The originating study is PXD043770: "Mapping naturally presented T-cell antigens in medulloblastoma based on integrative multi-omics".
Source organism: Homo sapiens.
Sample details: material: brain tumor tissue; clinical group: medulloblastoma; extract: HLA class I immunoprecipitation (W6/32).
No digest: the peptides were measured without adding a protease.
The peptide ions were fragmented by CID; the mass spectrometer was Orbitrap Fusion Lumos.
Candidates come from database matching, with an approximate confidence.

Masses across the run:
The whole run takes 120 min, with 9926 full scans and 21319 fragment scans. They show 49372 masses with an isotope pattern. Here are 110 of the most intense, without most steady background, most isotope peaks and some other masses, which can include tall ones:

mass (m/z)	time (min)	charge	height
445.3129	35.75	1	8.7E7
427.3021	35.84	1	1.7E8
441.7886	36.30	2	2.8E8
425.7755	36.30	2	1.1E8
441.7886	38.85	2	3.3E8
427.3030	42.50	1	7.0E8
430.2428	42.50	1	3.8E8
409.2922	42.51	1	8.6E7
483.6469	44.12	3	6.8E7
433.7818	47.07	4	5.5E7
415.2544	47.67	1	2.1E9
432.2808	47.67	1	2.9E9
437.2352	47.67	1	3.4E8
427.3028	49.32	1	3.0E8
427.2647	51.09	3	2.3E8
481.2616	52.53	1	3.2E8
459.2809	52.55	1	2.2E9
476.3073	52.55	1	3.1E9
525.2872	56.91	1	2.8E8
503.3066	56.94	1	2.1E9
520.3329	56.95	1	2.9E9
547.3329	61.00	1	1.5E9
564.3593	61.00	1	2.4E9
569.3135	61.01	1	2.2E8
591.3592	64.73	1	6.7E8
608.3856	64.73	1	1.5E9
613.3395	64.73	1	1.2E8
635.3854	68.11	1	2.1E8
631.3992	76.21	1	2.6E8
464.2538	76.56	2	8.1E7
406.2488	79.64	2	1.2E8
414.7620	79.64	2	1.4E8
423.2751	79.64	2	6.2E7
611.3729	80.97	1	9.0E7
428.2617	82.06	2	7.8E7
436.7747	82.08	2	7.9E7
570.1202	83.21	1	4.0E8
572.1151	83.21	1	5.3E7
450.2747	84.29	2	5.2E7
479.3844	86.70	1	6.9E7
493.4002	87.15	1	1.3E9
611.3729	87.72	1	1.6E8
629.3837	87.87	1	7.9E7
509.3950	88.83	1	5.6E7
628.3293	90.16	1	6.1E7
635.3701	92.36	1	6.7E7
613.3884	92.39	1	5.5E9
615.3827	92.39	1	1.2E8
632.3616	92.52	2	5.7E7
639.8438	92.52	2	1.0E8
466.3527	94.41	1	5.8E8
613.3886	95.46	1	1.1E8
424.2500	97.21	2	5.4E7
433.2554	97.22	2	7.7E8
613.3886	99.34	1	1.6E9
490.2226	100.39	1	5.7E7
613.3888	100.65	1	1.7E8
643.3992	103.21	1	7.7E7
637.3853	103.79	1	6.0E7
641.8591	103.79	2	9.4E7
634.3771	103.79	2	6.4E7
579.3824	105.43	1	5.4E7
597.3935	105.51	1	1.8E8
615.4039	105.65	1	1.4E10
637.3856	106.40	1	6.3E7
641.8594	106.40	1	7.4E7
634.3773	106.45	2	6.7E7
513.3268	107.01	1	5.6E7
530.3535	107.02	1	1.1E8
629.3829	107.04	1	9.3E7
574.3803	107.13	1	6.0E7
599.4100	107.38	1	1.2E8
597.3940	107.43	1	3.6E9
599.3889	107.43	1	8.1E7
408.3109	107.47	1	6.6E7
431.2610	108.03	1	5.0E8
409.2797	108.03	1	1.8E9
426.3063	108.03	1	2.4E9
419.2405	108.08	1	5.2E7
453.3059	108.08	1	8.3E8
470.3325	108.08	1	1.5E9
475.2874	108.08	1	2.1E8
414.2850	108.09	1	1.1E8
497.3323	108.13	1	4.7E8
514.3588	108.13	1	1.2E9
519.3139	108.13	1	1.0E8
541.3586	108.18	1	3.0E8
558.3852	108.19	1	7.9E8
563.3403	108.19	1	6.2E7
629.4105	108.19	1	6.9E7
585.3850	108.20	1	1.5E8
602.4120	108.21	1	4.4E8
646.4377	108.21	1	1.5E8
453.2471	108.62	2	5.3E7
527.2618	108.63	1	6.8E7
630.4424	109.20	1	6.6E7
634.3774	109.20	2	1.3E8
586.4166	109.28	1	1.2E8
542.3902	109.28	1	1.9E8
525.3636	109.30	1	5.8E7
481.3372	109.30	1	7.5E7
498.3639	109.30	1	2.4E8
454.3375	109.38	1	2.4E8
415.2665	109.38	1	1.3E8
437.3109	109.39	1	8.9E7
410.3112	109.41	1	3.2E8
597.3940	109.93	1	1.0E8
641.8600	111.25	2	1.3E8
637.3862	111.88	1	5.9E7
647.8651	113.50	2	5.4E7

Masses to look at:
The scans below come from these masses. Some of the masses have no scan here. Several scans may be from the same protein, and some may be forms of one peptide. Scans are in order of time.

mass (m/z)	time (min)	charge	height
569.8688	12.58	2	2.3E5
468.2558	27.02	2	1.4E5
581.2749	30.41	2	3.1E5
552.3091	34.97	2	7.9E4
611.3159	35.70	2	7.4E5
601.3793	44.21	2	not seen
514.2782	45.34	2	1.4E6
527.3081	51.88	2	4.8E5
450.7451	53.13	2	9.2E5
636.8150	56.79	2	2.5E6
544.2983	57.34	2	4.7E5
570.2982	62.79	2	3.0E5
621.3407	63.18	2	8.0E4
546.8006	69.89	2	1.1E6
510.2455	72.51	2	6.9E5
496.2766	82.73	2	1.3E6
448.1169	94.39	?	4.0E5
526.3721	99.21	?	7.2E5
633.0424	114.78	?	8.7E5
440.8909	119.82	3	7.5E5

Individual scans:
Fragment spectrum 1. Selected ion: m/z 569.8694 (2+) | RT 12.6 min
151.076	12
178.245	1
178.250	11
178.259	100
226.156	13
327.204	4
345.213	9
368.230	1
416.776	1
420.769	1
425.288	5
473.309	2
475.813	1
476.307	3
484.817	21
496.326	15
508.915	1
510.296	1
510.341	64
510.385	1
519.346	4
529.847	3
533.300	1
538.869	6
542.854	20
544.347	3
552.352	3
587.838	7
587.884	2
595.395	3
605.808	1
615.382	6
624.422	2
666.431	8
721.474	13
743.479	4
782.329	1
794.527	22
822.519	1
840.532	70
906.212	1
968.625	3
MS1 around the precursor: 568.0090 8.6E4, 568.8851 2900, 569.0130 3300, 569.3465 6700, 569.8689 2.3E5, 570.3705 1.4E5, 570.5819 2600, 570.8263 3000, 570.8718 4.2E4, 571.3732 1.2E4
Ranked matches: {"AVKPKAAKPKT": "confident"}
Peaks accounted for:
151.076	12	?
178.245	1	?
178.250	11	?
178.259	100	?
226.156	13	internal KP
327.204	4	y3-H2O
345.213	9	y3
368.230	1	internal PKAA
416.776	1	?
420.769	1	y8^2
425.288	5	internal KPKA
473.309	2	y4
475.813	1	y9-H2O^2
476.307	3	y9-NH3^2
484.817	21	y9^2
496.326	15	internal PKAAK
508.915	1	?
510.296	1	?
510.341	64	b10^2
510.385	1	?
519.346	4	?
529.847	3	?
533.300	1	?
538.869	6	?
542.854	20	?
544.347	3	y5
552.352	3	?
587.838	7	?
587.884	2	?
595.395	3	b6
605.808	1	?
615.382	6	y6
624.422	2	?
666.431	8	b7
721.474	13	?
743.479	4	y7
782.329	1	?
794.527	22	b8
822.519	1	y8-H2O
840.532	70	y8
906.212	1	?
968.625	3	y9

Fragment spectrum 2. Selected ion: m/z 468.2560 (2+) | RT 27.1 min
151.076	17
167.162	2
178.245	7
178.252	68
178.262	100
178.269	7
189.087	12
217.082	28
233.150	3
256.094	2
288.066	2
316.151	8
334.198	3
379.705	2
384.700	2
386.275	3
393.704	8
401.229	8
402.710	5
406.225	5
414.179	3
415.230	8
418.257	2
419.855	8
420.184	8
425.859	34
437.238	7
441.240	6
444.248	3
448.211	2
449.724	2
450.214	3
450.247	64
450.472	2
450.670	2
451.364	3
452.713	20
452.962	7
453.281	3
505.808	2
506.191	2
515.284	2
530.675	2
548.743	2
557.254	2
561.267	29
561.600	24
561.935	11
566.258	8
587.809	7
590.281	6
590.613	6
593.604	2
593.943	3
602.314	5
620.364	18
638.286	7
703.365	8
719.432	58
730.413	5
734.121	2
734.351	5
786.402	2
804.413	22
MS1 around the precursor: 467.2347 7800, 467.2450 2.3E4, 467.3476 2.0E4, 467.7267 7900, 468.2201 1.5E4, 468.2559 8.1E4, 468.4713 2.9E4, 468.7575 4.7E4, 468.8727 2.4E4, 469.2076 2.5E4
Ranked matches: {"SEVKASTTL": "confident"}
Peaks accounted for:
151.076	17	?
167.162	2	?
178.245	7	?
178.252	68	?
178.262	100	?
178.269	7	?
189.087	12	a2
217.082	28	b2
233.150	3	y2
256.094	2	?
288.066	2	?
316.151	8	b3
334.198	3	y3
379.705	2	?
384.700	2	?
386.275	3	?
393.704	8	b8-H2O^2
401.229	8	?
402.710	5	b8^2
406.225	5	?
414.179	3	?
415.230	8	?
418.257	2	?
419.855	8	?
420.184	8	?
425.859	34	?
437.238	7	?
441.240	6	?
444.248	3	b4
448.211	2	?
449.724	2	?
450.214	3	?
450.247	64	?
450.472	2	?
450.670	2	?
451.364	3	?
452.713	20	?
452.962	7	?
453.281	3	?
505.808	2	?
506.191	2	?
515.284	2	b5
530.675	2	?
548.743	2	?
557.254	2	?
561.267	29	?
561.600	24	?
561.935	11	?
566.258	8	?
587.809	7	?
590.281	6	?
590.613	6	?
593.604	2	?
593.943	3	?
602.314	5	b6
620.364	18	y6
638.286	7	?
703.365	8	b7
719.432	58	y7
730.413	5	?
734.121	2	?
734.351	5	?
786.402	2	b8-H2O
804.413	22	b8

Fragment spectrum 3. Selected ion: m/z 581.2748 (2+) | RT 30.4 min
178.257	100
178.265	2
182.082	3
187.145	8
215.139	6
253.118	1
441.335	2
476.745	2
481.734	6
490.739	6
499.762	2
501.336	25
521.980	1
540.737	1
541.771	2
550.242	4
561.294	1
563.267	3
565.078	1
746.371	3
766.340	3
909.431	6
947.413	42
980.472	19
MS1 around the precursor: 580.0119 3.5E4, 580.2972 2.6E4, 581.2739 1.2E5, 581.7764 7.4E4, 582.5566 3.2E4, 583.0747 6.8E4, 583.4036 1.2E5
Ranked matches: {"TISKSGGDYAY": "probable"}
Peaks accounted for:
178.257	100	?
178.265	2	?
182.082	3	y1
187.145	8	a2
215.139	6	b2
253.118	1	y2
441.335	2	?
476.745	2	?
481.734	6	b10-H2O^2
490.739	6	b10^2
499.762	2	?
501.336	25	?
521.980	1	?
540.737	1	?
541.771	2	?
550.242	4	?
561.294	1	?
563.267	3	?
565.078	1	?
746.371	3	b8
766.340	3	?
909.431	6	b9
947.413	42	y9
980.472	19	b10

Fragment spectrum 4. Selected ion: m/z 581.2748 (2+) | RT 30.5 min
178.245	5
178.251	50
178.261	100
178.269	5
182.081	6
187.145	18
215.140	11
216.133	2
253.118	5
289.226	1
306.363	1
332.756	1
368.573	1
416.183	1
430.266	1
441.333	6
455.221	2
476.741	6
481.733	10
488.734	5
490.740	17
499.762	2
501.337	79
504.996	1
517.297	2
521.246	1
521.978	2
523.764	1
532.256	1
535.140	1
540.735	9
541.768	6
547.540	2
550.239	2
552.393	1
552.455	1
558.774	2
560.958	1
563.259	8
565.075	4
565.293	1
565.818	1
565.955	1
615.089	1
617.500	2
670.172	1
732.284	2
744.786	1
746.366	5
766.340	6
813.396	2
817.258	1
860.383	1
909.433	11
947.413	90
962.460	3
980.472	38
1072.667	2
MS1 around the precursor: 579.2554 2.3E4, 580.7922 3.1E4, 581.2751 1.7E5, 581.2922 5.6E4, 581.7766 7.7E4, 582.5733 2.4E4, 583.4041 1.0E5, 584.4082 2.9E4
The same precursor as scan 3 and at about the same time. The peaks in common include that scan's b2, b8, b9, b10, b10^2, y1, y2 and y9.
Ranked matches: {"TISKSGGDYAY": "confident"}
Peaks accounted for:
178.245	5	?
178.251	50	?
178.261	100	?
178.269	5	?
182.081	6	y1
187.145	18	a2
215.140	11	b2
216.133	2	internal SK
253.118	5	y2
289.226	1	?
306.363	1	?
332.756	1	?
368.573	1	?
416.183	1	y3
430.266	1	b4
441.333	6	?
455.221	2	b9^2
476.741	6	?
481.733	10	b10-H2O^2
488.734	5	?
490.740	17	b10^2
499.762	2	?
501.337	79	?
504.996	1	?
517.297	2	b5
521.246	1	?
521.978	2	?
523.764	1	?
532.256	1	?
535.140	1	?
540.735	9	?
541.768	6	?
547.540	2	?
550.239	2	?
552.393	1	?
552.455	1	?
558.774	2	?
560.958	1	?
563.259	8	?
565.075	4	?
565.293	1	?
565.818	1	?
565.955	1	?
615.089	1	?
617.500	2	?
670.172	1	?
732.284	2	y7
744.786	1	?
746.366	5	b8
766.340	6	?
813.396	2	?
817.258	1	?
860.383	1	y8
909.433	11	b9
947.413	90	y9
962.460	3	b10-H2O
980.472	38	b10
1072.667	2	?

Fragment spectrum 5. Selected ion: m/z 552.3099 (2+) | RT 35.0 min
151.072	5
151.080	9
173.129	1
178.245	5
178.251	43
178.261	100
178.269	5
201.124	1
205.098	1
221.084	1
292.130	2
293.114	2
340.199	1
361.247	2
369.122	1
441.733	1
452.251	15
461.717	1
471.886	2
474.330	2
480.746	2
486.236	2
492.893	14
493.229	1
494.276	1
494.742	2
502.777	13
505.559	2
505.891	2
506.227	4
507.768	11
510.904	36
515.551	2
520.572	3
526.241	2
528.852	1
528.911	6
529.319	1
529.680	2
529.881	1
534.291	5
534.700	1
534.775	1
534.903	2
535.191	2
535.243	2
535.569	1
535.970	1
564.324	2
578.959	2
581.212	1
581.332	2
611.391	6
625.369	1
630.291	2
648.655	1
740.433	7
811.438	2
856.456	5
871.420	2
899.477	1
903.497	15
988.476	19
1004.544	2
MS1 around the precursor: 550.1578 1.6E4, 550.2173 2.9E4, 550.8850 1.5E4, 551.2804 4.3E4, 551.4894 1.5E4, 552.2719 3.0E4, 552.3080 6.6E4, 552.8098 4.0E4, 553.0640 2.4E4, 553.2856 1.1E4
Ranked matches: {"VTYEHLITK": "confident"}
Peaks accounted for:
151.072	5	?
151.080	9	?
173.129	1	a2
178.245	5	?
178.251	43	?
178.261	100	?
178.269	5	?
201.124	1	b2
205.098	1	?
221.084	1	?
292.130	2	?
293.114	2	?
340.199	1	?
361.247	2	y3
369.122	1	?
441.733	1	?
452.251	15	y7^2
461.717	1	?
471.886	2	?
474.330	2	y4
480.746	2	?
486.236	2	?
492.893	14	?
493.229	1	b4
494.276	1	?
494.742	2	?
502.777	13	y8^2
505.559	2	?
505.891	2	?
506.227	4	?
507.768	11	?
510.904	36	?
515.551	2	?
520.572	3	?
526.241	2	?
528.852	1	?
528.911	6	?
529.319	1	?
529.680	2	?
529.881	1	?
534.291	5	?
534.700	1	?
534.775	1	?
534.903	2	?
535.191	2	?
535.243	2	?
535.569	1	?
535.970	1	?
564.324	2	?
578.959	2	?
581.212	1	?
581.332	2	?
611.391	6	y5
625.369	1	?
630.291	2	b5
648.655	1	?
740.433	7	y6
811.438	2	?
856.456	5	b7
871.420	2	?
899.477	1	?
903.497	15	y7
988.476	19	?
1004.544	2	y8

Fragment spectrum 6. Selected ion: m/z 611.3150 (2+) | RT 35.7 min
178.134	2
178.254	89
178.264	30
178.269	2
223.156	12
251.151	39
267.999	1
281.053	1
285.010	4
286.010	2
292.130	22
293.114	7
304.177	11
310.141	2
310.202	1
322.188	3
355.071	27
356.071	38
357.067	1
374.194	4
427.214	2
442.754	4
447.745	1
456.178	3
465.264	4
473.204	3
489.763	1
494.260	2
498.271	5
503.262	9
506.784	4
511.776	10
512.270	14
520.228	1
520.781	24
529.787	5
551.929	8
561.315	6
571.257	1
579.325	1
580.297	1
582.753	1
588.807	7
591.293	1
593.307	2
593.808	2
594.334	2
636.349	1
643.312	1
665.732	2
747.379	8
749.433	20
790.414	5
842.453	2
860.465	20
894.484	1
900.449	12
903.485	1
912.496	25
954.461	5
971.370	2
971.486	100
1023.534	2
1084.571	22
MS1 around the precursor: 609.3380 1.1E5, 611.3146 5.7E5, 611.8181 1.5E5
Ranked matches: {"HLAKEGLYQY": "confident"}
Peaks accounted for:
178.134	2	?
178.254	89	?
178.264	30	?
178.269	2	?
223.156	12	a2
251.151	39	b2
267.999	1	?
281.053	1	?
285.010	4	?
286.010	2	?
292.130	22	y2-H2O
293.114	7	y2-NH3
304.177	11	b3-H2O
310.141	2	y2
310.202	1	?
322.188	3	b3
355.071	27	?
356.071	38	?
357.067	1	?
374.194	4	?
427.214	2	?
442.754	4	?
447.745	1	b8-H2O^2
456.178	3	y3-NH3
465.264	4	?
473.204	3	y3
489.763	1	?
494.260	2	?
498.271	5	?
503.262	9	?
506.784	4	?
511.776	10	b9-H2O^2
512.270	14	b9-NH3^2
520.228	1	?
520.781	24	b9^2
529.787	5	?
551.929	8	?
561.315	6	b5-H2O
571.257	1	?
579.325	1	b5
580.297	1	?
582.753	1	?
588.807	7	?
591.293	1	?
593.307	2	?
593.808	2	?
594.334	2	?
636.349	1	b6
643.312	1	y5
665.732	2	?
747.379	8	?
749.433	20	b7
790.414	5	?
842.453	2	?
860.465	20	?
894.484	1	b8-H2O
900.449	12	y7
903.485	1	?
912.496	25	b8
954.461	5	y8-NH3
971.370	2	?
971.486	100	y8
1023.534	2	b9-NH3
1084.571	22	y9

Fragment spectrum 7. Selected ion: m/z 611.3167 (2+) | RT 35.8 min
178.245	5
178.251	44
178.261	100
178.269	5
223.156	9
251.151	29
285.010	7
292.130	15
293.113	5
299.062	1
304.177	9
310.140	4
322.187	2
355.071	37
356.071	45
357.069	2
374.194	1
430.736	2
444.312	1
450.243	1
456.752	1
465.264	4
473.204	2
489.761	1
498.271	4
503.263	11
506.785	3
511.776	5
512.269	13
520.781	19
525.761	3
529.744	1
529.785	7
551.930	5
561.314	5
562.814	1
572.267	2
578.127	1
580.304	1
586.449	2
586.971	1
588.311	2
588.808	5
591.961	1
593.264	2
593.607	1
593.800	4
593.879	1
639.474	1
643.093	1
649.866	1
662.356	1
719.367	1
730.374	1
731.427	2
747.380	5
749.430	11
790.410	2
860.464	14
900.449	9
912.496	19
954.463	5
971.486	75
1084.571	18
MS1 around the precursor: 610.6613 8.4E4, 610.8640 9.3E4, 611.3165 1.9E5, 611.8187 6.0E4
Same precursor as scan 6 and at about the same time. Recurring here: scan 6's b7, b8, b9^2, y2, y3, y7, y8 and y9.
Ranked matches: {"HLAKEGLYQY": "confident"}
Peaks accounted for:
178.245	5	?
178.251	44	?
178.261	100	?
178.269	5	?
223.156	9	a2
251.151	29	b2
285.010	7	?
292.130	15	y2-H2O
293.113	5	y2-NH3
299.062	1	?
304.177	9	b3-H2O
310.140	4	y2
322.187	2	b3
355.071	37	?
356.071	45	?
357.069	2	?
374.194	1	?
430.736	2	?
444.312	1	?
450.243	1	?
456.752	1	b8^2
465.264	4	?
473.204	2	y3
489.761	1	?
498.271	4	?
503.263	11	?
506.785	3	?
511.776	5	b9-H2O^2
512.269	13	b9-NH3^2
520.781	19	b9^2
525.761	3	?
529.744	1	?
529.785	7	?
551.930	5	?
561.314	5	b5-H2O
562.814	1	?
572.267	2	?
578.127	1	?
580.304	1	?
586.449	2	?
586.971	1	?
588.311	2	?
588.808	5	?
591.961	1	?
593.264	2	?
593.607	1	?
593.800	4	?
593.879	1	?
639.474	1	?
643.093	1	?
649.866	1	?
662.356	1	?
719.367	1	?
730.374	1	?
731.427	2	b7-H2O
747.380	5	?
749.430	11	b7
790.410	2	?
860.464	14	?
900.449	9	y7
912.496	19	b8
954.463	5	y8-NH3
971.486	75	y8
1084.571	18	y9

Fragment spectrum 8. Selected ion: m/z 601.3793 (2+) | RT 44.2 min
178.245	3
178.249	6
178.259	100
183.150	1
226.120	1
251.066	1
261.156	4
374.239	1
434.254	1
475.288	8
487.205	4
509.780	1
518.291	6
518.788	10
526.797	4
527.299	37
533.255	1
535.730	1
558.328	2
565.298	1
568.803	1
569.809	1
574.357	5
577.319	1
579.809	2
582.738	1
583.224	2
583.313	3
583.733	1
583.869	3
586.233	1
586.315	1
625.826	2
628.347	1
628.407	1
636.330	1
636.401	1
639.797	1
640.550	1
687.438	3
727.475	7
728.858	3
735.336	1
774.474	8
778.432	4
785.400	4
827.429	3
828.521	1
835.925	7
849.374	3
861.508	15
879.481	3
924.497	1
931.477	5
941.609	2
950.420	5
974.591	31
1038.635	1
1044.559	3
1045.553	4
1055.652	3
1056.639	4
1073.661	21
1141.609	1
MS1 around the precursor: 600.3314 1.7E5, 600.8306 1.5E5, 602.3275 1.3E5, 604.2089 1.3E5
Ranked matches: {"KVLSSLVTLNK": "confident"}
Peaks accounted for:
178.245	3	?
178.249	6	?
178.259	100	?
183.150	1	?
226.120	1	?
251.066	1	?
261.156	4	y2
374.239	1	y3
434.254	1	?
475.288	8	y4
487.205	4	?
509.780	1	?
518.291	6	?
518.788	10	?
526.797	4	?
527.299	37	?
533.255	1	?
535.730	1	?
558.328	2	?
565.298	1	?
568.803	1	?
569.809	1	?
574.357	5	y5
577.319	1	?
579.809	2	?
582.738	1	?
583.224	2	?
583.313	3	?
583.733	1	?
583.869	3	?
586.233	1	?
586.315	1	?
625.826	2	?
628.347	1	?
628.407	1	b6
636.330	1	?
636.401	1	?
639.797	1	?
640.550	1	?
687.438	3	y6
727.475	7	b7
728.858	3	?
735.336	1	?
774.474	8	y7
778.432	4	?
785.400	4	?
827.429	3	?
828.521	1	b8
835.925	7	?
849.374	3	?
861.508	15	y8
879.481	3	?
924.497	1	?
931.477	5	?
941.609	2	b9
950.420	5	?
974.591	31	y9
1038.635	1	b10-NH3
1044.559	3	?
1045.553	4	?
1055.652	3	b10
1056.639	4	y10-NH3
1073.661	21	y10
1141.609	1	?

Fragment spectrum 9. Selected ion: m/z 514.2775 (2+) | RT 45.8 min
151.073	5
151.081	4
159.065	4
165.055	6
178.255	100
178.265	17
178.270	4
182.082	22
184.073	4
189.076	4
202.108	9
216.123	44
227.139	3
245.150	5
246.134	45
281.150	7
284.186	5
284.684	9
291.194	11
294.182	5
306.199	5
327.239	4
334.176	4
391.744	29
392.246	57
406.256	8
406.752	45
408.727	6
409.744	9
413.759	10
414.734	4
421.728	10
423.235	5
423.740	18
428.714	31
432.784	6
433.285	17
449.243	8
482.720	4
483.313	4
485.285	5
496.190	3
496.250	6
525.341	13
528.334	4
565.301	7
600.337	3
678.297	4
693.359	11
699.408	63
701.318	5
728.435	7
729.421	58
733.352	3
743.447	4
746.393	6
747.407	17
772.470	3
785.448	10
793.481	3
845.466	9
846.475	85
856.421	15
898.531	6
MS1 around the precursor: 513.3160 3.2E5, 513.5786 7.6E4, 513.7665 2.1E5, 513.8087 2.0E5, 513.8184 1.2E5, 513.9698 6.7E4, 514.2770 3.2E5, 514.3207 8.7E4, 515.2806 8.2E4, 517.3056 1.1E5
Ranked matches: {"KVVEGSFVY": "confident"}
Peaks accounted for:
151.073	5	?
151.081	4	?
159.065	4	?
165.055	6	?
178.255	100	?
178.265	17	?
178.270	4	?
182.082	22	y1
184.073	4	?
189.076	4	?
202.108	9	?
216.123	44	?
227.139	3	?
245.150	5	?
246.134	45	?
281.150	7	y2
284.186	5	?
284.684	9	?
291.194	11	?
294.182	5	?
306.199	5	?
327.239	4	b3
334.176	4	?
391.744	29	?
392.246	57	?
406.256	8	?
406.752	45	?
408.727	6	?
409.744	9	?
413.759	10	?
414.734	4	b8-H2O^2
421.728	10	?
423.235	5	?
423.740	18	b8^2
428.714	31	?
432.784	6	?
433.285	17	?
449.243	8	?
482.720	4	?
483.313	4	?
485.285	5	?
496.190	3	?
496.250	6	?
525.341	13	?
528.334	4	?
565.301	7	?
600.337	3	b6
678.297	4	?
693.359	11	?
699.408	63	?
701.318	5	y6
728.435	7	?
729.421	58	?
733.352	3	?
743.447	4	?
746.393	6	?
747.407	17	b7
772.470	3	?
785.448	10	?
793.481	3	?
845.466	9	?
846.475	85	b8
856.421	15	?
898.531	6	?
Probably mixed in: GLYQDGVFK [z=2] - 294.182 is y2, 334.176 is b3, 565.301 is y5, 693.359 is y6, 733.352 is b7, 856.421 is y7

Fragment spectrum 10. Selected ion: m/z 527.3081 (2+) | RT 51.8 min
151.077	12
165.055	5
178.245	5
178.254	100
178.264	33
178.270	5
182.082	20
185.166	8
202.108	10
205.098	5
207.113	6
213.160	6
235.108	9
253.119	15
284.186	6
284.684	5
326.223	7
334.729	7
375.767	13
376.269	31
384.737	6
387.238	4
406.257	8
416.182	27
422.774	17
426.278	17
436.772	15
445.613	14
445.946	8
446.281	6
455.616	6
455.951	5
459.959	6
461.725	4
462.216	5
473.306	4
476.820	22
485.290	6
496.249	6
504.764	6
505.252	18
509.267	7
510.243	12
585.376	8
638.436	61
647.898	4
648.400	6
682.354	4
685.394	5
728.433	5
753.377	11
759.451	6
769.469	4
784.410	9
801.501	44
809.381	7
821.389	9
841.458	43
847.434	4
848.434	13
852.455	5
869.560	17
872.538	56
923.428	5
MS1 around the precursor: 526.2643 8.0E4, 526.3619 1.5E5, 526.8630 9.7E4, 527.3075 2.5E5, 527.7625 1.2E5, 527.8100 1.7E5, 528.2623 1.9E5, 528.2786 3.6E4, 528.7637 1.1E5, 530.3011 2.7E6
Ranked matches: {"IVGRVLYAY": "confident"}
Peaks accounted for:
151.077	12	?
165.055	5	?
178.245	5	?
178.254	100	?
178.264	33	?
178.270	5	?
182.082	20	y1
185.166	8	a2
202.108	10	?
205.098	5	?
207.113	6	?
213.160	6	b2
235.108	9	y2-H2O
253.119	15	y2
284.186	6	?
284.684	5	?
326.223	7	?
334.729	7	?
375.767	13	?
376.269	31	?
384.737	6	?
387.238	4	?
406.257	8	?
416.182	27	y3
422.774	17	?
426.278	17	?
436.772	15	b8^2
445.613	14	?
445.946	8	?
446.281	6	?
455.616	6	?
455.951	5	?
459.959	6	?
461.725	4	?
462.216	5	?
473.306	4	?
476.820	22	?
485.290	6	?
496.249	6	?
504.764	6	?
505.252	18	?
509.267	7	?
510.243	12	?
585.376	8	?
638.436	61	b6
647.898	4	?
648.400	6	?
682.354	4	?
685.394	5	?
728.433	5	?
753.377	11	?
759.451	6	?
769.469	4	?
784.410	9	?
801.501	44	b7
809.381	7	?
821.389	9	?
841.458	43	y7
847.434	4	?
848.434	13	?
852.455	5	?
869.560	17	?
872.538	56	b8
923.428	5	?

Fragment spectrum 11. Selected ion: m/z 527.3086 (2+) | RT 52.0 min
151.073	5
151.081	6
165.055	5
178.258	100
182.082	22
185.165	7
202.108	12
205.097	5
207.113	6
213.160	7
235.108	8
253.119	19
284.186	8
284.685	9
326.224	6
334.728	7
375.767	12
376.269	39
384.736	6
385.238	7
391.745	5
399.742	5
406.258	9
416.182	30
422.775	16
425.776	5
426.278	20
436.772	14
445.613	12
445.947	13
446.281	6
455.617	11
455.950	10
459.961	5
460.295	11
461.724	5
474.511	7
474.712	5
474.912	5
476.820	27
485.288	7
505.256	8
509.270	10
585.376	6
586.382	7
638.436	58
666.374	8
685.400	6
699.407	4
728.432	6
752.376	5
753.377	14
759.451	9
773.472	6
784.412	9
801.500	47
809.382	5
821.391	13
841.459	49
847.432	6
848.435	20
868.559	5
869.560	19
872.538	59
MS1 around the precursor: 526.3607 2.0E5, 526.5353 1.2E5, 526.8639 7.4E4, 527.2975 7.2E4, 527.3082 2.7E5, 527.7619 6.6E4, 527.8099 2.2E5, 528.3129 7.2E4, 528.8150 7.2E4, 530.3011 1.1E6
Same precursor as scan 10 and at about the same time. Shared peaks include scan 10's b6, b7, b8, b8^2, y1, y2, y3 and y7.
Ranked matches: {"IVGRVLYAY": "confident"}
Peaks accounted for:
151.073	5	?
151.081	6	?
165.055	5	?
178.258	100	?
182.082	22	y1
185.165	7	a2
202.108	12	?
205.097	5	?
207.113	6	?
213.160	7	b2
235.108	8	y2-H2O
253.119	19	y2
284.186	8	?
284.685	9	?
326.224	6	?
334.728	7	?
375.767	12	?
376.269	39	?
384.736	6	?
385.238	7	?
391.745	5	?
399.742	5	?
406.258	9	?
416.182	30	y3
422.775	16	?
425.776	5	?
426.278	20	?
436.772	14	b8^2
445.613	12	?
445.947	13	?
446.281	6	?
455.617	11	?
455.950	10	?
459.961	5	?
460.295	11	?
461.724	5	?
474.511	7	?
474.712	5	?
474.912	5	?
476.820	27	?
485.288	7	?
505.256	8	?
509.270	10	?
585.376	6	?
586.382	7	?
638.436	58	b6
666.374	8	?
685.400	6	?
699.407	4	?
728.432	6	?
752.376	5	?
753.377	14	?
759.451	9	?
773.472	6	?
784.412	9	?
801.500	47	b7
809.382	5	?
821.391	13	?
841.459	49	y7
847.432	6	?
848.435	20	?
868.559	5	?
869.560	19	?
872.538	59	b8

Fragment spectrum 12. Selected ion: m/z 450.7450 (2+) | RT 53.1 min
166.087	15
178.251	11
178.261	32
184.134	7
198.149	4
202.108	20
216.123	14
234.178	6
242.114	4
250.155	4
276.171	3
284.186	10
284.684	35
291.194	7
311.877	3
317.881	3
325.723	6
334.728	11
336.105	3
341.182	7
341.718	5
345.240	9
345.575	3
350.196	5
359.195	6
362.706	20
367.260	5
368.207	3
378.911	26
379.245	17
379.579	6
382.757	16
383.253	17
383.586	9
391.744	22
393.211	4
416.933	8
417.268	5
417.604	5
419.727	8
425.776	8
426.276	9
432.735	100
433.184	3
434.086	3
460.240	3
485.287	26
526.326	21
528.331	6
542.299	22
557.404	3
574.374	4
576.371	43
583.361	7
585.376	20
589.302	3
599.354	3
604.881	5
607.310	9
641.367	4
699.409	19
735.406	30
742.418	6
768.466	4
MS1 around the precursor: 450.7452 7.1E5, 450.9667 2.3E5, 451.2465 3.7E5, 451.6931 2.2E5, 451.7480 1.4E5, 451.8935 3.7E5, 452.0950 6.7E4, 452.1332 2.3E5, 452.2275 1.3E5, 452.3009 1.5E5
Ranked matches: {"GTTVTFKF": "confident"}
Peaks accounted for:
166.087	15	y1
178.251	11	?
178.261	32	?
184.134	7	?
198.149	4	?
202.108	20	?
216.123	14	?
234.178	6	?
242.114	4	b3-H2O
250.155	4	?
276.171	3	y2-H2O
284.186	10	?
284.684	35	?
291.194	7	?
311.877	3	?
317.881	3	?
325.723	6	?
334.728	11	?
336.105	3	?
341.182	7	b4-H2O
341.718	5	?
345.240	9	?
345.575	3	?
350.196	5	?
359.195	6	b4
362.706	20	y6-H2O^2
367.260	5	?
368.207	3	b7^2
378.911	26	?
379.245	17	?
379.579	6	?
382.757	16	?
383.253	17	?
383.586	9	?
391.744	22	?
393.211	4	?
416.933	8	?
417.268	5	?
417.604	5	?
419.727	8	?
425.776	8	?
426.276	9	?
432.735	100	?
433.184	3	?
434.086	3	?
460.240	3	b5
485.287	26	?
526.326	21	?
528.331	6	?
542.299	22	y4
557.404	3	?
574.374	4	?
576.371	43	?
583.361	7	?
585.376	20	?
589.302	3	b6-H2O
599.354	3	?
604.881	5	?
607.310	9	b6
641.367	4	y5
699.409	19	?
735.406	30	b7
742.418	6	y6
768.466	4	?

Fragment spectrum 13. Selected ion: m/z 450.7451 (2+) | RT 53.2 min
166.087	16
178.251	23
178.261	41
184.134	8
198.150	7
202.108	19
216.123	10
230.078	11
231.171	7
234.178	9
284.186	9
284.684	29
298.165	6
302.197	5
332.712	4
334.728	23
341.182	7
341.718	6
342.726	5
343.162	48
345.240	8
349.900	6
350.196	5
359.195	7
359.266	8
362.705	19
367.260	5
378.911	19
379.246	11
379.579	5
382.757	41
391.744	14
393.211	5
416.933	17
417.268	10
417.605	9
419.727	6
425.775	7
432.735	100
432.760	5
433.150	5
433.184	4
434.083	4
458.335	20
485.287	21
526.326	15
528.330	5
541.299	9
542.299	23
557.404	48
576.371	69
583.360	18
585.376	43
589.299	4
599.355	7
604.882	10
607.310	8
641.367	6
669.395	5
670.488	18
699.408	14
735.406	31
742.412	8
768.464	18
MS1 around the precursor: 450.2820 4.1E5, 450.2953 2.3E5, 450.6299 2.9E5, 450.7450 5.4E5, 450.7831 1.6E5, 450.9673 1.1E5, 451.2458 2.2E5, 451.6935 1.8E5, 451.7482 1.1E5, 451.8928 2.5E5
Same precursor as scan 12 and at about the same time. The peaks in common include scan 12's b4, b6, b7, y1, y4, y5 and y6.
Ranked matches: {"GTTVTFKF": "probable"}
Peaks accounted for:
166.087	16	y1
178.251	23	?
178.261	41	?
184.134	8	?
198.150	7	?
202.108	19	?
216.123	10	?
230.078	11	?
231.171	7	?
234.178	9	?
284.186	9	?
284.684	29	?
298.165	6	?
302.197	5	?
332.712	4	?
334.728	23	?
341.182	7	b4-H2O
341.718	6	?
342.726	5	?
343.162	48	?
345.240	8	?
349.900	6	?
350.196	5	?
359.195	7	b4
359.266	8	?
362.705	19	y6-H2O^2
367.260	5	?
378.911	19	?
379.246	11	?
379.579	5	?
382.757	41	?
391.744	14	?
393.211	5	?
416.933	17	?
417.268	10	?
417.605	9	?
419.727	6	?
425.775	7	?
432.735	100	?
432.760	5	?
433.150	5	?
433.184	4	?
434.083	4	?
458.335	20	?
485.287	21	?
526.326	15	?
528.330	5	?
541.299	9	?
542.299	23	y4
557.404	48	?
576.371	69	?
583.360	18	?
585.376	43	?
589.299	4	b6-H2O
599.355	7	?
604.882	10	?
607.310	8	b6
641.367	6	y5
669.395	5	?
670.488	18	?
699.408	14	?
735.406	31	b7
742.412	8	y6
768.464	18	?

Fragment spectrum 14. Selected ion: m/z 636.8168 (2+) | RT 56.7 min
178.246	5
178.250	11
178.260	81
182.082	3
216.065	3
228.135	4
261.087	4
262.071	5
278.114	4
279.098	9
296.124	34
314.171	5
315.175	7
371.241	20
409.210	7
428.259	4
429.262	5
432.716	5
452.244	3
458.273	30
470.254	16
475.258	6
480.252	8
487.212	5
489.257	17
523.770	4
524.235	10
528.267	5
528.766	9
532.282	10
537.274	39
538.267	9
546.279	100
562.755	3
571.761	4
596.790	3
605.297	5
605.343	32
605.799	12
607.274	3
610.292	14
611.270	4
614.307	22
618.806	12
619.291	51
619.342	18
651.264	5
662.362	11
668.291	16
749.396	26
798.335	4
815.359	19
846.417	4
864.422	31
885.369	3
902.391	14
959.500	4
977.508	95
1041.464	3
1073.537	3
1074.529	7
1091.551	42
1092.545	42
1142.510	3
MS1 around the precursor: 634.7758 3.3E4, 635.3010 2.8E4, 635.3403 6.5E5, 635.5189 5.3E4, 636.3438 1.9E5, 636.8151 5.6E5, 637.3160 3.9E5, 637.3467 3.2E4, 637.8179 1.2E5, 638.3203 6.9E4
Ranked matches: {"RTLSFGSDLNY": "confident"}
Peaks accounted for:
178.246	5	?
178.250	11	?
178.260	81	?
182.082	3	y1
216.065	3	?
228.135	4	internal LN
261.087	4	?
262.071	5	?
278.114	4	y2-H2O
279.098	9	y2-NH3
296.124	34	y2
314.171	5	?
315.175	7	?
371.241	20	b3
409.210	7	y3
428.259	4	?
429.262	5	?
432.716	5	b8^2
452.244	3	?
458.273	30	b4
470.254	16	?
475.258	6	?
480.252	8	b9-H2O^2
487.212	5	?
489.257	17	b9^2
523.770	4	?
524.235	10	y4
528.267	5	?
528.766	9	?
532.282	10	?
537.274	39	b10-H2O^2
538.267	9	?
546.279	100	b10^2
562.755	3	?
571.761	4	?
596.790	3	?
605.297	5	?
605.343	32	b5
605.799	12	?
607.274	3	?
610.292	14	?
611.270	4	y5
614.307	22	?
618.806	12	?
619.291	51	?
619.342	18	?
651.264	5	y6-NH3
662.362	11	b6
668.291	16	y6
749.396	26	b7
798.335	4	y7-NH3
815.359	19	y7
846.417	4	b8-H2O
864.422	31	b8
885.369	3	y8-NH3
902.391	14	y8
959.500	4	b9-H2O
977.508	95	b9
1041.464	3	?
1073.537	3	b10-H2O
1074.529	7	b10-NH3
1091.551	42	b10
1092.545	42	b10 isotope
1142.510	3	?

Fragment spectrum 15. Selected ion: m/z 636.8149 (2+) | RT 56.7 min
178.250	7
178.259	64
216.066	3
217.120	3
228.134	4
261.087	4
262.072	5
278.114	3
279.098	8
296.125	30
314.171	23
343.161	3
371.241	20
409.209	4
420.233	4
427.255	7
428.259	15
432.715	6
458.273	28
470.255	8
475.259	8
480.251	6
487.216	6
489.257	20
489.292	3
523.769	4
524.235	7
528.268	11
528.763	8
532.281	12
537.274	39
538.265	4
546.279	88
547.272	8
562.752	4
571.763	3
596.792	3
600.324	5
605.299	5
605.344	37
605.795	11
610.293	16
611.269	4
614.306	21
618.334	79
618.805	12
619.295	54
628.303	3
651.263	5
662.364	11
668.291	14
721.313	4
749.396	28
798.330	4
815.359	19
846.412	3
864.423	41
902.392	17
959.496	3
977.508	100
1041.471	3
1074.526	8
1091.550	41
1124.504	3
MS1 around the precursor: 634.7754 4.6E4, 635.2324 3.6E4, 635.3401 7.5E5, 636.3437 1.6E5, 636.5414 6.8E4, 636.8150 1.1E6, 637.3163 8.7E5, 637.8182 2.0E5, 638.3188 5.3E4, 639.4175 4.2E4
Same precursor as scan 14 and at about the same time. The peaks in common include scan 14's b10^2, y2, y3, y4, y5, y6, y7 and y8.
Ranked matches: {"RTLSFGSDLNY": "confident"}
Peaks accounted for:
178.250	7	?
178.259	64	?
216.066	3	?
217.120	3	?
228.134	4	internal LN
261.087	4	?
262.072	5	?
278.114	3	y2-H2O
279.098	8	y2-NH3
296.125	30	y2
314.171	23	?
343.161	3	internal DLN
371.241	20	b3
409.209	4	y3
420.233	4	?
427.255	7	?
428.259	15	?
432.715	6	b8^2
458.273	28	b4
470.255	8	?
475.259	8	?
480.251	6	b9-H2O^2
487.216	6	?
489.257	20	b9^2
489.292	3	?
523.769	4	?
524.235	7	y4
528.268	11	?
528.763	8	?
532.281	12	?
537.274	39	b10-H2O^2
538.265	4	?
546.279	88	b10^2
547.272	8	?
562.752	4	?
571.763	3	?
596.792	3	?
600.324	5	?
605.299	5	?
605.344	37	b5
605.795	11	?
610.293	16	?
611.269	4	y5
614.306	21	?
618.334	79	?
618.805	12	?
619.295	54	?
628.303	3	prec-NH3^2
651.263	5	y6-NH3
662.364	11	b6
668.291	14	y6
721.313	4	?
749.396	28	b7
798.330	4	y7-NH3
815.359	19	y7
846.412	3	b8-H2O
864.423	41	b8
902.392	17	y8
959.496	3	b9-H2O
977.508	100	b9
1041.471	3	?
1074.526	8	b10-NH3
1091.550	41	b10
1124.504	3	?

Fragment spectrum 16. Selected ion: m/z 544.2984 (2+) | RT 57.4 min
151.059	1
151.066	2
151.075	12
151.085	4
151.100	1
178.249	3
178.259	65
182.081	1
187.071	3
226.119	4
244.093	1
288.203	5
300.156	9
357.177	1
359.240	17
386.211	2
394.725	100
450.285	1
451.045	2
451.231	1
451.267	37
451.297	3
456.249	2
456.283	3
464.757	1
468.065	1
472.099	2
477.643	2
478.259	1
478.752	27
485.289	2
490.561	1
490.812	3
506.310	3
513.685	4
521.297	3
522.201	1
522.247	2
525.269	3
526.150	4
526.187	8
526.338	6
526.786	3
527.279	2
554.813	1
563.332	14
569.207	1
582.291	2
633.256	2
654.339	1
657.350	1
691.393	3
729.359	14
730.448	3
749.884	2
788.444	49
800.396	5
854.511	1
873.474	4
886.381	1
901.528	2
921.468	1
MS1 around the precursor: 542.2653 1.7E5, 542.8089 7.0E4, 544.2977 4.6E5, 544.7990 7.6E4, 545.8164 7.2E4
Ranked matches: {"GELPQGFARL": "confident"}
Peaks accounted for:
151.059	1	?
151.066	2	?
151.075	12	?
151.085	4	?
151.100	1	?
178.249	3	?
178.259	65	?
182.081	1	?
187.071	3	b2
226.119	4	internal PQ
244.093	1	?
288.203	5	y2
300.156	9	b3
357.177	1	?
359.240	17	y3
386.211	2	y7-NH3^2
394.725	100	y7^2
450.285	1	?
451.045	2	?
451.231	1	?
451.267	37	y8^2
451.297	3	?
456.249	2	?
456.283	3	?
464.757	1	?
468.065	1	?
472.099	2	?
477.643	2	?
478.259	1	?
478.752	27	b9^2
485.289	2	?
490.561	1	?
490.812	3	?
506.310	3	y4
513.685	4	?
521.297	3	?
522.201	1	?
522.247	2	?
525.269	3	b5
526.150	4	?
526.187	8	?
526.338	6	?
526.786	3	?
527.279	2	?
554.813	1	?
563.332	14	y5
569.207	1	?
582.291	2	b6
633.256	2	?
654.339	1	?
657.350	1	internal PQGFAR
691.393	3	y6
729.359	14	b7
730.448	3	?
749.884	2	?
788.444	49	y7
800.396	5	b8
854.511	1	?
873.474	4	?
886.381	1	?
901.528	2	y8
921.468	1	?

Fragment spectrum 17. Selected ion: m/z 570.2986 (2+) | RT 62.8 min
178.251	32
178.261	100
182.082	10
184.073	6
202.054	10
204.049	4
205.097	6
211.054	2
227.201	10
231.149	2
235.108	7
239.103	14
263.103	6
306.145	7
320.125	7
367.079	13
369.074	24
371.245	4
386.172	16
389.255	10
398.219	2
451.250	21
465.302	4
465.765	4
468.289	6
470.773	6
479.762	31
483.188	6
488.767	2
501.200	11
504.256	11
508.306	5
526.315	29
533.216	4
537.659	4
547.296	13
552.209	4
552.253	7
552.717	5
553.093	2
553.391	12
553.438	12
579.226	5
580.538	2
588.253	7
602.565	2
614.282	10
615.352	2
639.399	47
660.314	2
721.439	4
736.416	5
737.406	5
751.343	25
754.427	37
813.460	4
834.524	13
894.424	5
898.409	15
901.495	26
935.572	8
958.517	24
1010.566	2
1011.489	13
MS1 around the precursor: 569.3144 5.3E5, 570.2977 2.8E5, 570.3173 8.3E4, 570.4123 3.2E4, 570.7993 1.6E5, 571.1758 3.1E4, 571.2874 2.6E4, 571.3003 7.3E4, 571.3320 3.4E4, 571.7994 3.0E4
Ranked matches: {"KLFHIDFGY": "confident"}
Peaks accounted for:
178.251	32	?
178.261	100	?
182.082	10	y1
184.073	6	?
202.054	10	?
204.049	4	?
205.097	6	internal FG
211.054	2	?
227.201	10	?
231.149	2	?
235.108	7	internal DF-CO
239.103	14	y2
263.103	6	internal DF
306.145	7	?
320.125	7	internal DFG
367.079	13	?
369.074	24	?
371.245	4	b3-H2O
386.172	16	y3
389.255	10	b3
398.219	2	internal LFH
451.250	21	b7^2
465.302	4	?
465.765	4	?
468.289	6	?
470.773	6	?
479.762	31	b8^2
483.188	6	y4-H2O
488.767	2	?
501.200	11	y4
504.256	11	?
508.306	5	b4-H2O
526.315	29	b4
533.216	4	?
537.659	4	?
547.296	13	?
552.209	4	?
552.253	7	?
552.717	5	?
553.093	2	?
553.391	12	?
553.438	12	?
579.226	5	?
580.538	2	?
588.253	7	?
602.565	2	?
614.282	10	y5
615.352	2	?
639.399	47	b5
660.314	2	?
721.439	4	?
736.416	5	b6-H2O
737.406	5	b6-NH3
751.343	25	y6
754.427	37	b6
813.460	4	?
834.524	13	?
894.424	5	?
898.409	15	y7
901.495	26	b7
935.572	8	?
958.517	24	b8
1010.566	2	?
1011.489	13	y8

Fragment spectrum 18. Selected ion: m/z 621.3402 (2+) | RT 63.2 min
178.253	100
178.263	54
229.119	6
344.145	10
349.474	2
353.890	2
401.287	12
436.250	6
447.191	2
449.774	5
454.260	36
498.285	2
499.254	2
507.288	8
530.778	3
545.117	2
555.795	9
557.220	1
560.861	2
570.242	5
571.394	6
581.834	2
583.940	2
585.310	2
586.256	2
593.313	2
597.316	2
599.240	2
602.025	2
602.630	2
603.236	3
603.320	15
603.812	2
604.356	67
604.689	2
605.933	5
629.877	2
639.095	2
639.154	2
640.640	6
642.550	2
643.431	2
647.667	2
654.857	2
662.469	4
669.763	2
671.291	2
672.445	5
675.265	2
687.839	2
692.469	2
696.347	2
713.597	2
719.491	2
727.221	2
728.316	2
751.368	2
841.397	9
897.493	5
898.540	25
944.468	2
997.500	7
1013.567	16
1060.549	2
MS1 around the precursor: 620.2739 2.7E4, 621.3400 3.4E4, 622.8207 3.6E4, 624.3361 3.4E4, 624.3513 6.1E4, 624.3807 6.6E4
Ranked matches: {"VEDPETGLRLL": "confident"}
Peaks accounted for:
178.253	100	?
178.263	54	?
229.119	6	b2
344.145	10	b3
349.474	2	?
353.890	2	?
401.287	12	y3
436.250	6	?
447.191	2	?
449.774	5	y8^2
454.260	36	?
498.285	2	y9-H2O^2
499.254	2	b9^2
507.288	8	y9^2
530.778	3	?
545.117	2	?
555.795	9	b10^2
557.220	1	?
560.861	2	?
570.242	5	b5
571.394	6	y5
581.834	2	?
583.940	2	?
585.310	2	?
586.256	2	?
593.313	2	?
597.316	2	?
599.240	2	?
602.025	2	?
602.630	2	?
603.236	3	?
603.320	15	?
603.812	2	?
604.356	67	?
604.689	2	?
605.933	5	?
629.877	2	?
639.095	2	?
639.154	2	?
640.640	6	?
642.550	2	?
643.431	2	?
647.667	2	?
654.857	2	?
662.469	4	?
669.763	2	?
671.291	2	b6
672.445	5	y6
675.265	2	?
687.839	2	?
692.469	2	?
696.347	2	?
713.597	2	?
719.491	2	?
727.221	2	?
728.316	2	b7
751.368	2	?
841.397	9	b8
897.493	5	?
898.540	25	y8
944.468	2	?
997.500	7	b9
1013.567	16	y9
1060.549	2	?

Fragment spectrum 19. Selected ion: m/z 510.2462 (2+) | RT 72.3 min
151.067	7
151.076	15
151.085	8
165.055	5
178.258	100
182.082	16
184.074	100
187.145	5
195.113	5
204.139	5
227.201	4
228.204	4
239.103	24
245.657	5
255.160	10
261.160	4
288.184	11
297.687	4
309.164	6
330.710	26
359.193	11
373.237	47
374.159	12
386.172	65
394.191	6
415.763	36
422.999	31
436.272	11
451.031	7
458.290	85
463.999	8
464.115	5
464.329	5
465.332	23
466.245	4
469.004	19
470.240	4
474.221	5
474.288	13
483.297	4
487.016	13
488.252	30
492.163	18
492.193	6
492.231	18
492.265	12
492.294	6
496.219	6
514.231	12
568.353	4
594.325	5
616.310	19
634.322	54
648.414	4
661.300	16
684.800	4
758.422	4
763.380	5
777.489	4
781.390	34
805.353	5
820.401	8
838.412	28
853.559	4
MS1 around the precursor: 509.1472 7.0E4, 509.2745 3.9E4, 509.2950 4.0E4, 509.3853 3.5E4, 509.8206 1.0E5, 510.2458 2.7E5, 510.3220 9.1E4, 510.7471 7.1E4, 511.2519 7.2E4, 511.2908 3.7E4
Ranked matches: {"TIGSFQFGY": "confident"}
Peaks accounted for:
151.067	7	?
151.076	15	?
151.085	8	?
165.055	5	?
178.258	100	?
182.082	16	y1
184.074	100	?
187.145	5	a2
195.113	5	?
204.139	5	?
227.201	4	?
228.204	4	?
239.103	24	y2
245.657	5	?
255.160	10	?
261.160	4	?
288.184	11	?
297.687	4	?
309.164	6	?
330.710	26	?
359.193	11	b4
373.237	47	?
374.159	12	?
386.172	65	y3
394.191	6	?
415.763	36	?
422.999	31	?
436.272	11	?
451.031	7	?
458.290	85	?
463.999	8	?
464.115	5	?
464.329	5	?
465.332	23	?
466.245	4	?
469.004	19	?
470.240	4	?
474.221	5	?
474.288	13	?
483.297	4	?
487.016	13	?
488.252	30	b5-H2O
492.163	18	?
492.193	6	?
492.231	18	?
492.265	12	?
492.294	6	?
496.219	6	y4-H2O
514.231	12	y4
568.353	4	?
594.325	5	?
616.310	19	b6-H2O
634.322	54	b6
648.414	4	?
661.300	16	y5
684.800	4	?
758.422	4	?
763.380	5	b7-H2O
777.489	4	?
781.390	34	b7
805.353	5	y7
820.401	8	b8-H2O
838.412	28	b8
853.559	4	?

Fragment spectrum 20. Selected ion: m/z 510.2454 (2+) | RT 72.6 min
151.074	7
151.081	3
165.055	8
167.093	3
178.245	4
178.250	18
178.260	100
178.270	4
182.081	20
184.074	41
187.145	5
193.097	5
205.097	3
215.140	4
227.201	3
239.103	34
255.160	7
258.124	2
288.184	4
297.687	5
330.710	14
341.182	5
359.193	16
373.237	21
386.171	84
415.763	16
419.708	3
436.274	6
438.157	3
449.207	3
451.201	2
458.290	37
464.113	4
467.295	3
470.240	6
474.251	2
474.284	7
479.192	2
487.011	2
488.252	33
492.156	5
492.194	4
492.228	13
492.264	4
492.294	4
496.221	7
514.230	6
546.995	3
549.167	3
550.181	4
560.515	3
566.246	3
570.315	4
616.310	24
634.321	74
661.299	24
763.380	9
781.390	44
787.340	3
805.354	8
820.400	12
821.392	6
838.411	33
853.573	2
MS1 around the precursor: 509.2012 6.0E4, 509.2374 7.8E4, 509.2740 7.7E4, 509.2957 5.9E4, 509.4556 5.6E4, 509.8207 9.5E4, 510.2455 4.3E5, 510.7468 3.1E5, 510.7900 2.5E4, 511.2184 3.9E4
The same precursor as scan 19 and at about the same time. Shared peaks include scan 19's b7, b8, y1, y2, y3, y4, y5 and y7.
Ranked matches: {"TIGSFQFGY": "confident"}
Peaks accounted for:
151.074	7	?
151.081	3	?
165.055	8	?
167.093	3	?
178.245	4	?
178.250	18	?
178.260	100	?
178.270	4	?
182.081	20	y1
184.074	41	?
187.145	5	a2
193.097	5	?
205.097	3	internal FG
215.140	4	b2
227.201	3	?
239.103	34	y2
255.160	7	?
258.124	2	?
288.184	4	?
297.687	5	?
330.710	14	?
341.182	5	b4-H2O
359.193	16	b4
373.237	21	?
386.171	84	y3
415.763	16	?
419.708	3	?
436.274	6	?
438.157	3	?
449.207	3	?
451.201	2	?
458.290	37	?
464.113	4	?
467.295	3	?
470.240	6	?
474.251	2	?
474.284	7	?
479.192	2	?
487.011	2	?
488.252	33	b5-H2O
492.156	5	?
492.194	4	?
492.228	13	?
492.264	4	?
492.294	4	?
496.221	7	y4-H2O
514.230	6	y4
546.995	3	?
549.167	3	?
550.181	4	?
560.515	3	?
566.246	3	?
570.315	4	?
616.310	24	b6-H2O
634.321	74	b6
661.299	24	y5
763.380	9	b7-H2O
781.390	44	b7
787.340	3	y7-H2O
805.354	8	y7
820.400	12	b8-H2O
821.392	6	b8-NH3
838.411	33	b8
853.573	2	?

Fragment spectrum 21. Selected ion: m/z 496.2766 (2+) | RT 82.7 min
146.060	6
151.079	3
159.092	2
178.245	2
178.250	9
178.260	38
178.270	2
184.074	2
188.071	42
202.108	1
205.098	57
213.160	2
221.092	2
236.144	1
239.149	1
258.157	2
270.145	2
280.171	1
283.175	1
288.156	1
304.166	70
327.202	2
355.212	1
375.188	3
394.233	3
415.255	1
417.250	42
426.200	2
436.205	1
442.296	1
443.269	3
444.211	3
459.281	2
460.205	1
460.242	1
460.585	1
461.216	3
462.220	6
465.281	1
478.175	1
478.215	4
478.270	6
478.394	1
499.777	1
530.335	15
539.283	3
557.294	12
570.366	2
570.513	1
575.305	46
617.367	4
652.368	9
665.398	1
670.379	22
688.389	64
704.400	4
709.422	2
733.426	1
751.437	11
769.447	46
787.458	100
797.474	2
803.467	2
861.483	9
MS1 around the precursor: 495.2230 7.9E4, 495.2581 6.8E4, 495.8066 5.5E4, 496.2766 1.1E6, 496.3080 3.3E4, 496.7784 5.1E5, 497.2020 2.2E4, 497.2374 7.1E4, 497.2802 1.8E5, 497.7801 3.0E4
Ranked matches: {"TSVSSLIVW": "confident"}
Peaks accounted for:
146.060	6	?
151.079	3	?
159.092	2	imm(W)
178.245	2	?
178.250	9	?
178.260	38	?
178.270	2	?
184.074	2	?
188.071	42	?
202.108	1	?
205.098	57	y1
213.160	2	internal IV
221.092	2	?
236.144	1	?
239.149	1	?
258.157	2	?
270.145	2	b3-H2O
280.171	1	?
283.175	1	?
288.156	1	b3
304.166	70	y2
327.202	2	?
355.212	1	?
375.188	3	b4
394.233	3	?
415.255	1	?
417.250	42	y3
426.200	2	?
436.205	1	?
442.296	1	?
443.269	3	?
444.211	3	b5-H2O
459.281	2	?
460.205	1	?
460.242	1	?
460.585	1	?
461.216	3	?
462.220	6	b5
465.281	1	?
478.175	1	?
478.215	4	?
478.270	6	?
478.394	1	?
499.777	1	?
530.335	15	y4
539.283	3	?
557.294	12	b6-H2O
570.366	2	?
570.513	1	?
575.305	46	b6
617.367	4	y5
652.368	9	?
665.398	1	?
670.379	22	b7-H2O
688.389	64	b7
704.400	4	y6
709.422	2	?
733.426	1	?
751.437	11	?
769.447	46	b8-H2O
787.458	100	b8
797.474	2	?
803.467	2	y7
861.483	9	?

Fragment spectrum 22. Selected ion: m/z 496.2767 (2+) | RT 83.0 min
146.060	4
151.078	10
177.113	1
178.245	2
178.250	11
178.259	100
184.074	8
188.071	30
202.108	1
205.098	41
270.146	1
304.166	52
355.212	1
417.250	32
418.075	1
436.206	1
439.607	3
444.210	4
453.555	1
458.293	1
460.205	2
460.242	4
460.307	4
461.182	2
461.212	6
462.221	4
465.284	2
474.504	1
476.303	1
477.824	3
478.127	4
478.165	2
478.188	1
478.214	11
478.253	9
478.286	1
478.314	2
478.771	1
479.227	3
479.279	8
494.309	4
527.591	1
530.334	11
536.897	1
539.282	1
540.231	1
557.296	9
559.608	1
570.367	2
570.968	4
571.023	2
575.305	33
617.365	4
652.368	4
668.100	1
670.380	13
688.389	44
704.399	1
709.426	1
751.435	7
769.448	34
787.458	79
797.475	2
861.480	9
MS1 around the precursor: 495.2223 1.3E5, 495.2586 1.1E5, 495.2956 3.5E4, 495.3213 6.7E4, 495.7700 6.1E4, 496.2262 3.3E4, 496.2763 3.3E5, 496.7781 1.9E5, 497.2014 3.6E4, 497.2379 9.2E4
The same precursor as scan 21 and at about the same time. Shared peaks include that scan's b7, b8, y1, y2, y3, y4, y5 and y6.
Ranked matches: {"TSVSSLIVW": "confident"}
Peaks accounted for:
146.060	4	?
151.078	10	?
177.113	1	?
178.245	2	?
178.250	11	?
178.259	100	?
184.074	8	?
188.071	30	?
202.108	1	?
205.098	41	y1
270.146	1	b3-H2O
304.166	52	y2
355.212	1	?
417.250	32	y3
418.075	1	?
436.206	1	?
439.607	3	?
444.210	4	b5-H2O
453.555	1	?
458.293	1	?
460.205	2	?
460.242	4	?
460.307	4	?
461.182	2	?
461.212	6	?
462.221	4	b5
465.284	2	?
474.504	1	?
476.303	1	?
477.824	3	?
478.127	4	?
478.165	2	?
478.188	1	?
478.214	11	?
478.253	9	?
478.286	1	?
478.314	2	?
478.771	1	?
479.227	3	?
479.279	8	?
494.309	4	?
527.591	1	?
530.334	11	y4
536.897	1	?
539.282	1	?
540.231	1	?
557.296	9	b6-H2O
559.608	1	?
570.367	2	?
570.968	4	?
571.023	2	?
575.305	33	b6
617.365	4	y5
652.368	4	?
668.100	1	?
670.380	13	b7-H2O
688.389	44	b7
704.399	1	y6
709.426	1	?
751.435	7	?
769.448	34	b8-H2O
787.458	79	b8
797.475	2	?
861.480	9	?

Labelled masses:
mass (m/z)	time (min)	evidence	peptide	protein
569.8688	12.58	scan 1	AVKPKAAKPKT	H1-4
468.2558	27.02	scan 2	SEVKASTTL	MAP1B
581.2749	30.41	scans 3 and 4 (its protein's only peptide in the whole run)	TISKSGGDYAY	SLC7A5 (or a close relative) (rests on one peptide)
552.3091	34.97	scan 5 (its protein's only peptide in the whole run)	VTYEHLITK	EPRS1 (rests on one peptide)
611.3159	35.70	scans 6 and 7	HLAKEGLYQY	EIF3A
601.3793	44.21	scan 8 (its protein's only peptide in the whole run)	KVLSSLVTLNK	ARHGEF7 (rests on one peptide)
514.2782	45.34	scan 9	KVVEGSFVY	GDI1
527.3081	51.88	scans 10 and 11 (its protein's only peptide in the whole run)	IVGRVLYAY	MGST3 (rests on one peptide)
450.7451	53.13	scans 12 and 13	GTTVTFKF	ATP6AP1
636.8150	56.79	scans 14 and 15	RTLSFGSDLNY	EIF3A
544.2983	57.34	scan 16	GELPQGFARL	GDI1 (or a close relative)
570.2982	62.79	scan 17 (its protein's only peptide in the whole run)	KLFHIDFGY	PIK3C3 (rests on one peptide)
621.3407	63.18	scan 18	VEDPETGLRLL	PLEC
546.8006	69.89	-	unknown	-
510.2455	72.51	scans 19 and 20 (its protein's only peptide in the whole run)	TIGSFQFGY	SLC2A14 (or a close relative) (rests on one peptide)
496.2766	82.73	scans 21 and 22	TSVSSLIVW	MAP1B
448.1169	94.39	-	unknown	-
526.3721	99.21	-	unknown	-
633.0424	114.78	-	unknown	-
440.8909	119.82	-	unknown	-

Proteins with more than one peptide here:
- Scans 2, 21 and 22: 2 peptides of Microtubule-associated protein 1B (MAP1B, P46821). These scans cover residues 467-475 and 1229-1237 of its 2468 residues.
- Scans 6, 7, 14 and 15: 2 peptides of Eukaryotic translation initiation factor 3 subunit A (EIF3A, Q14152). These scans cover residues 65-74 and 489-499 of its 1382 residues.
- Scans 9 and 16: 2 peptides of Rab GDP dissociation inhibitor alpha (GDI1, P31150). These scans cover residues 103-111 and 232-241 of its 447 residues. 1 of the peptides could also come from a close relative.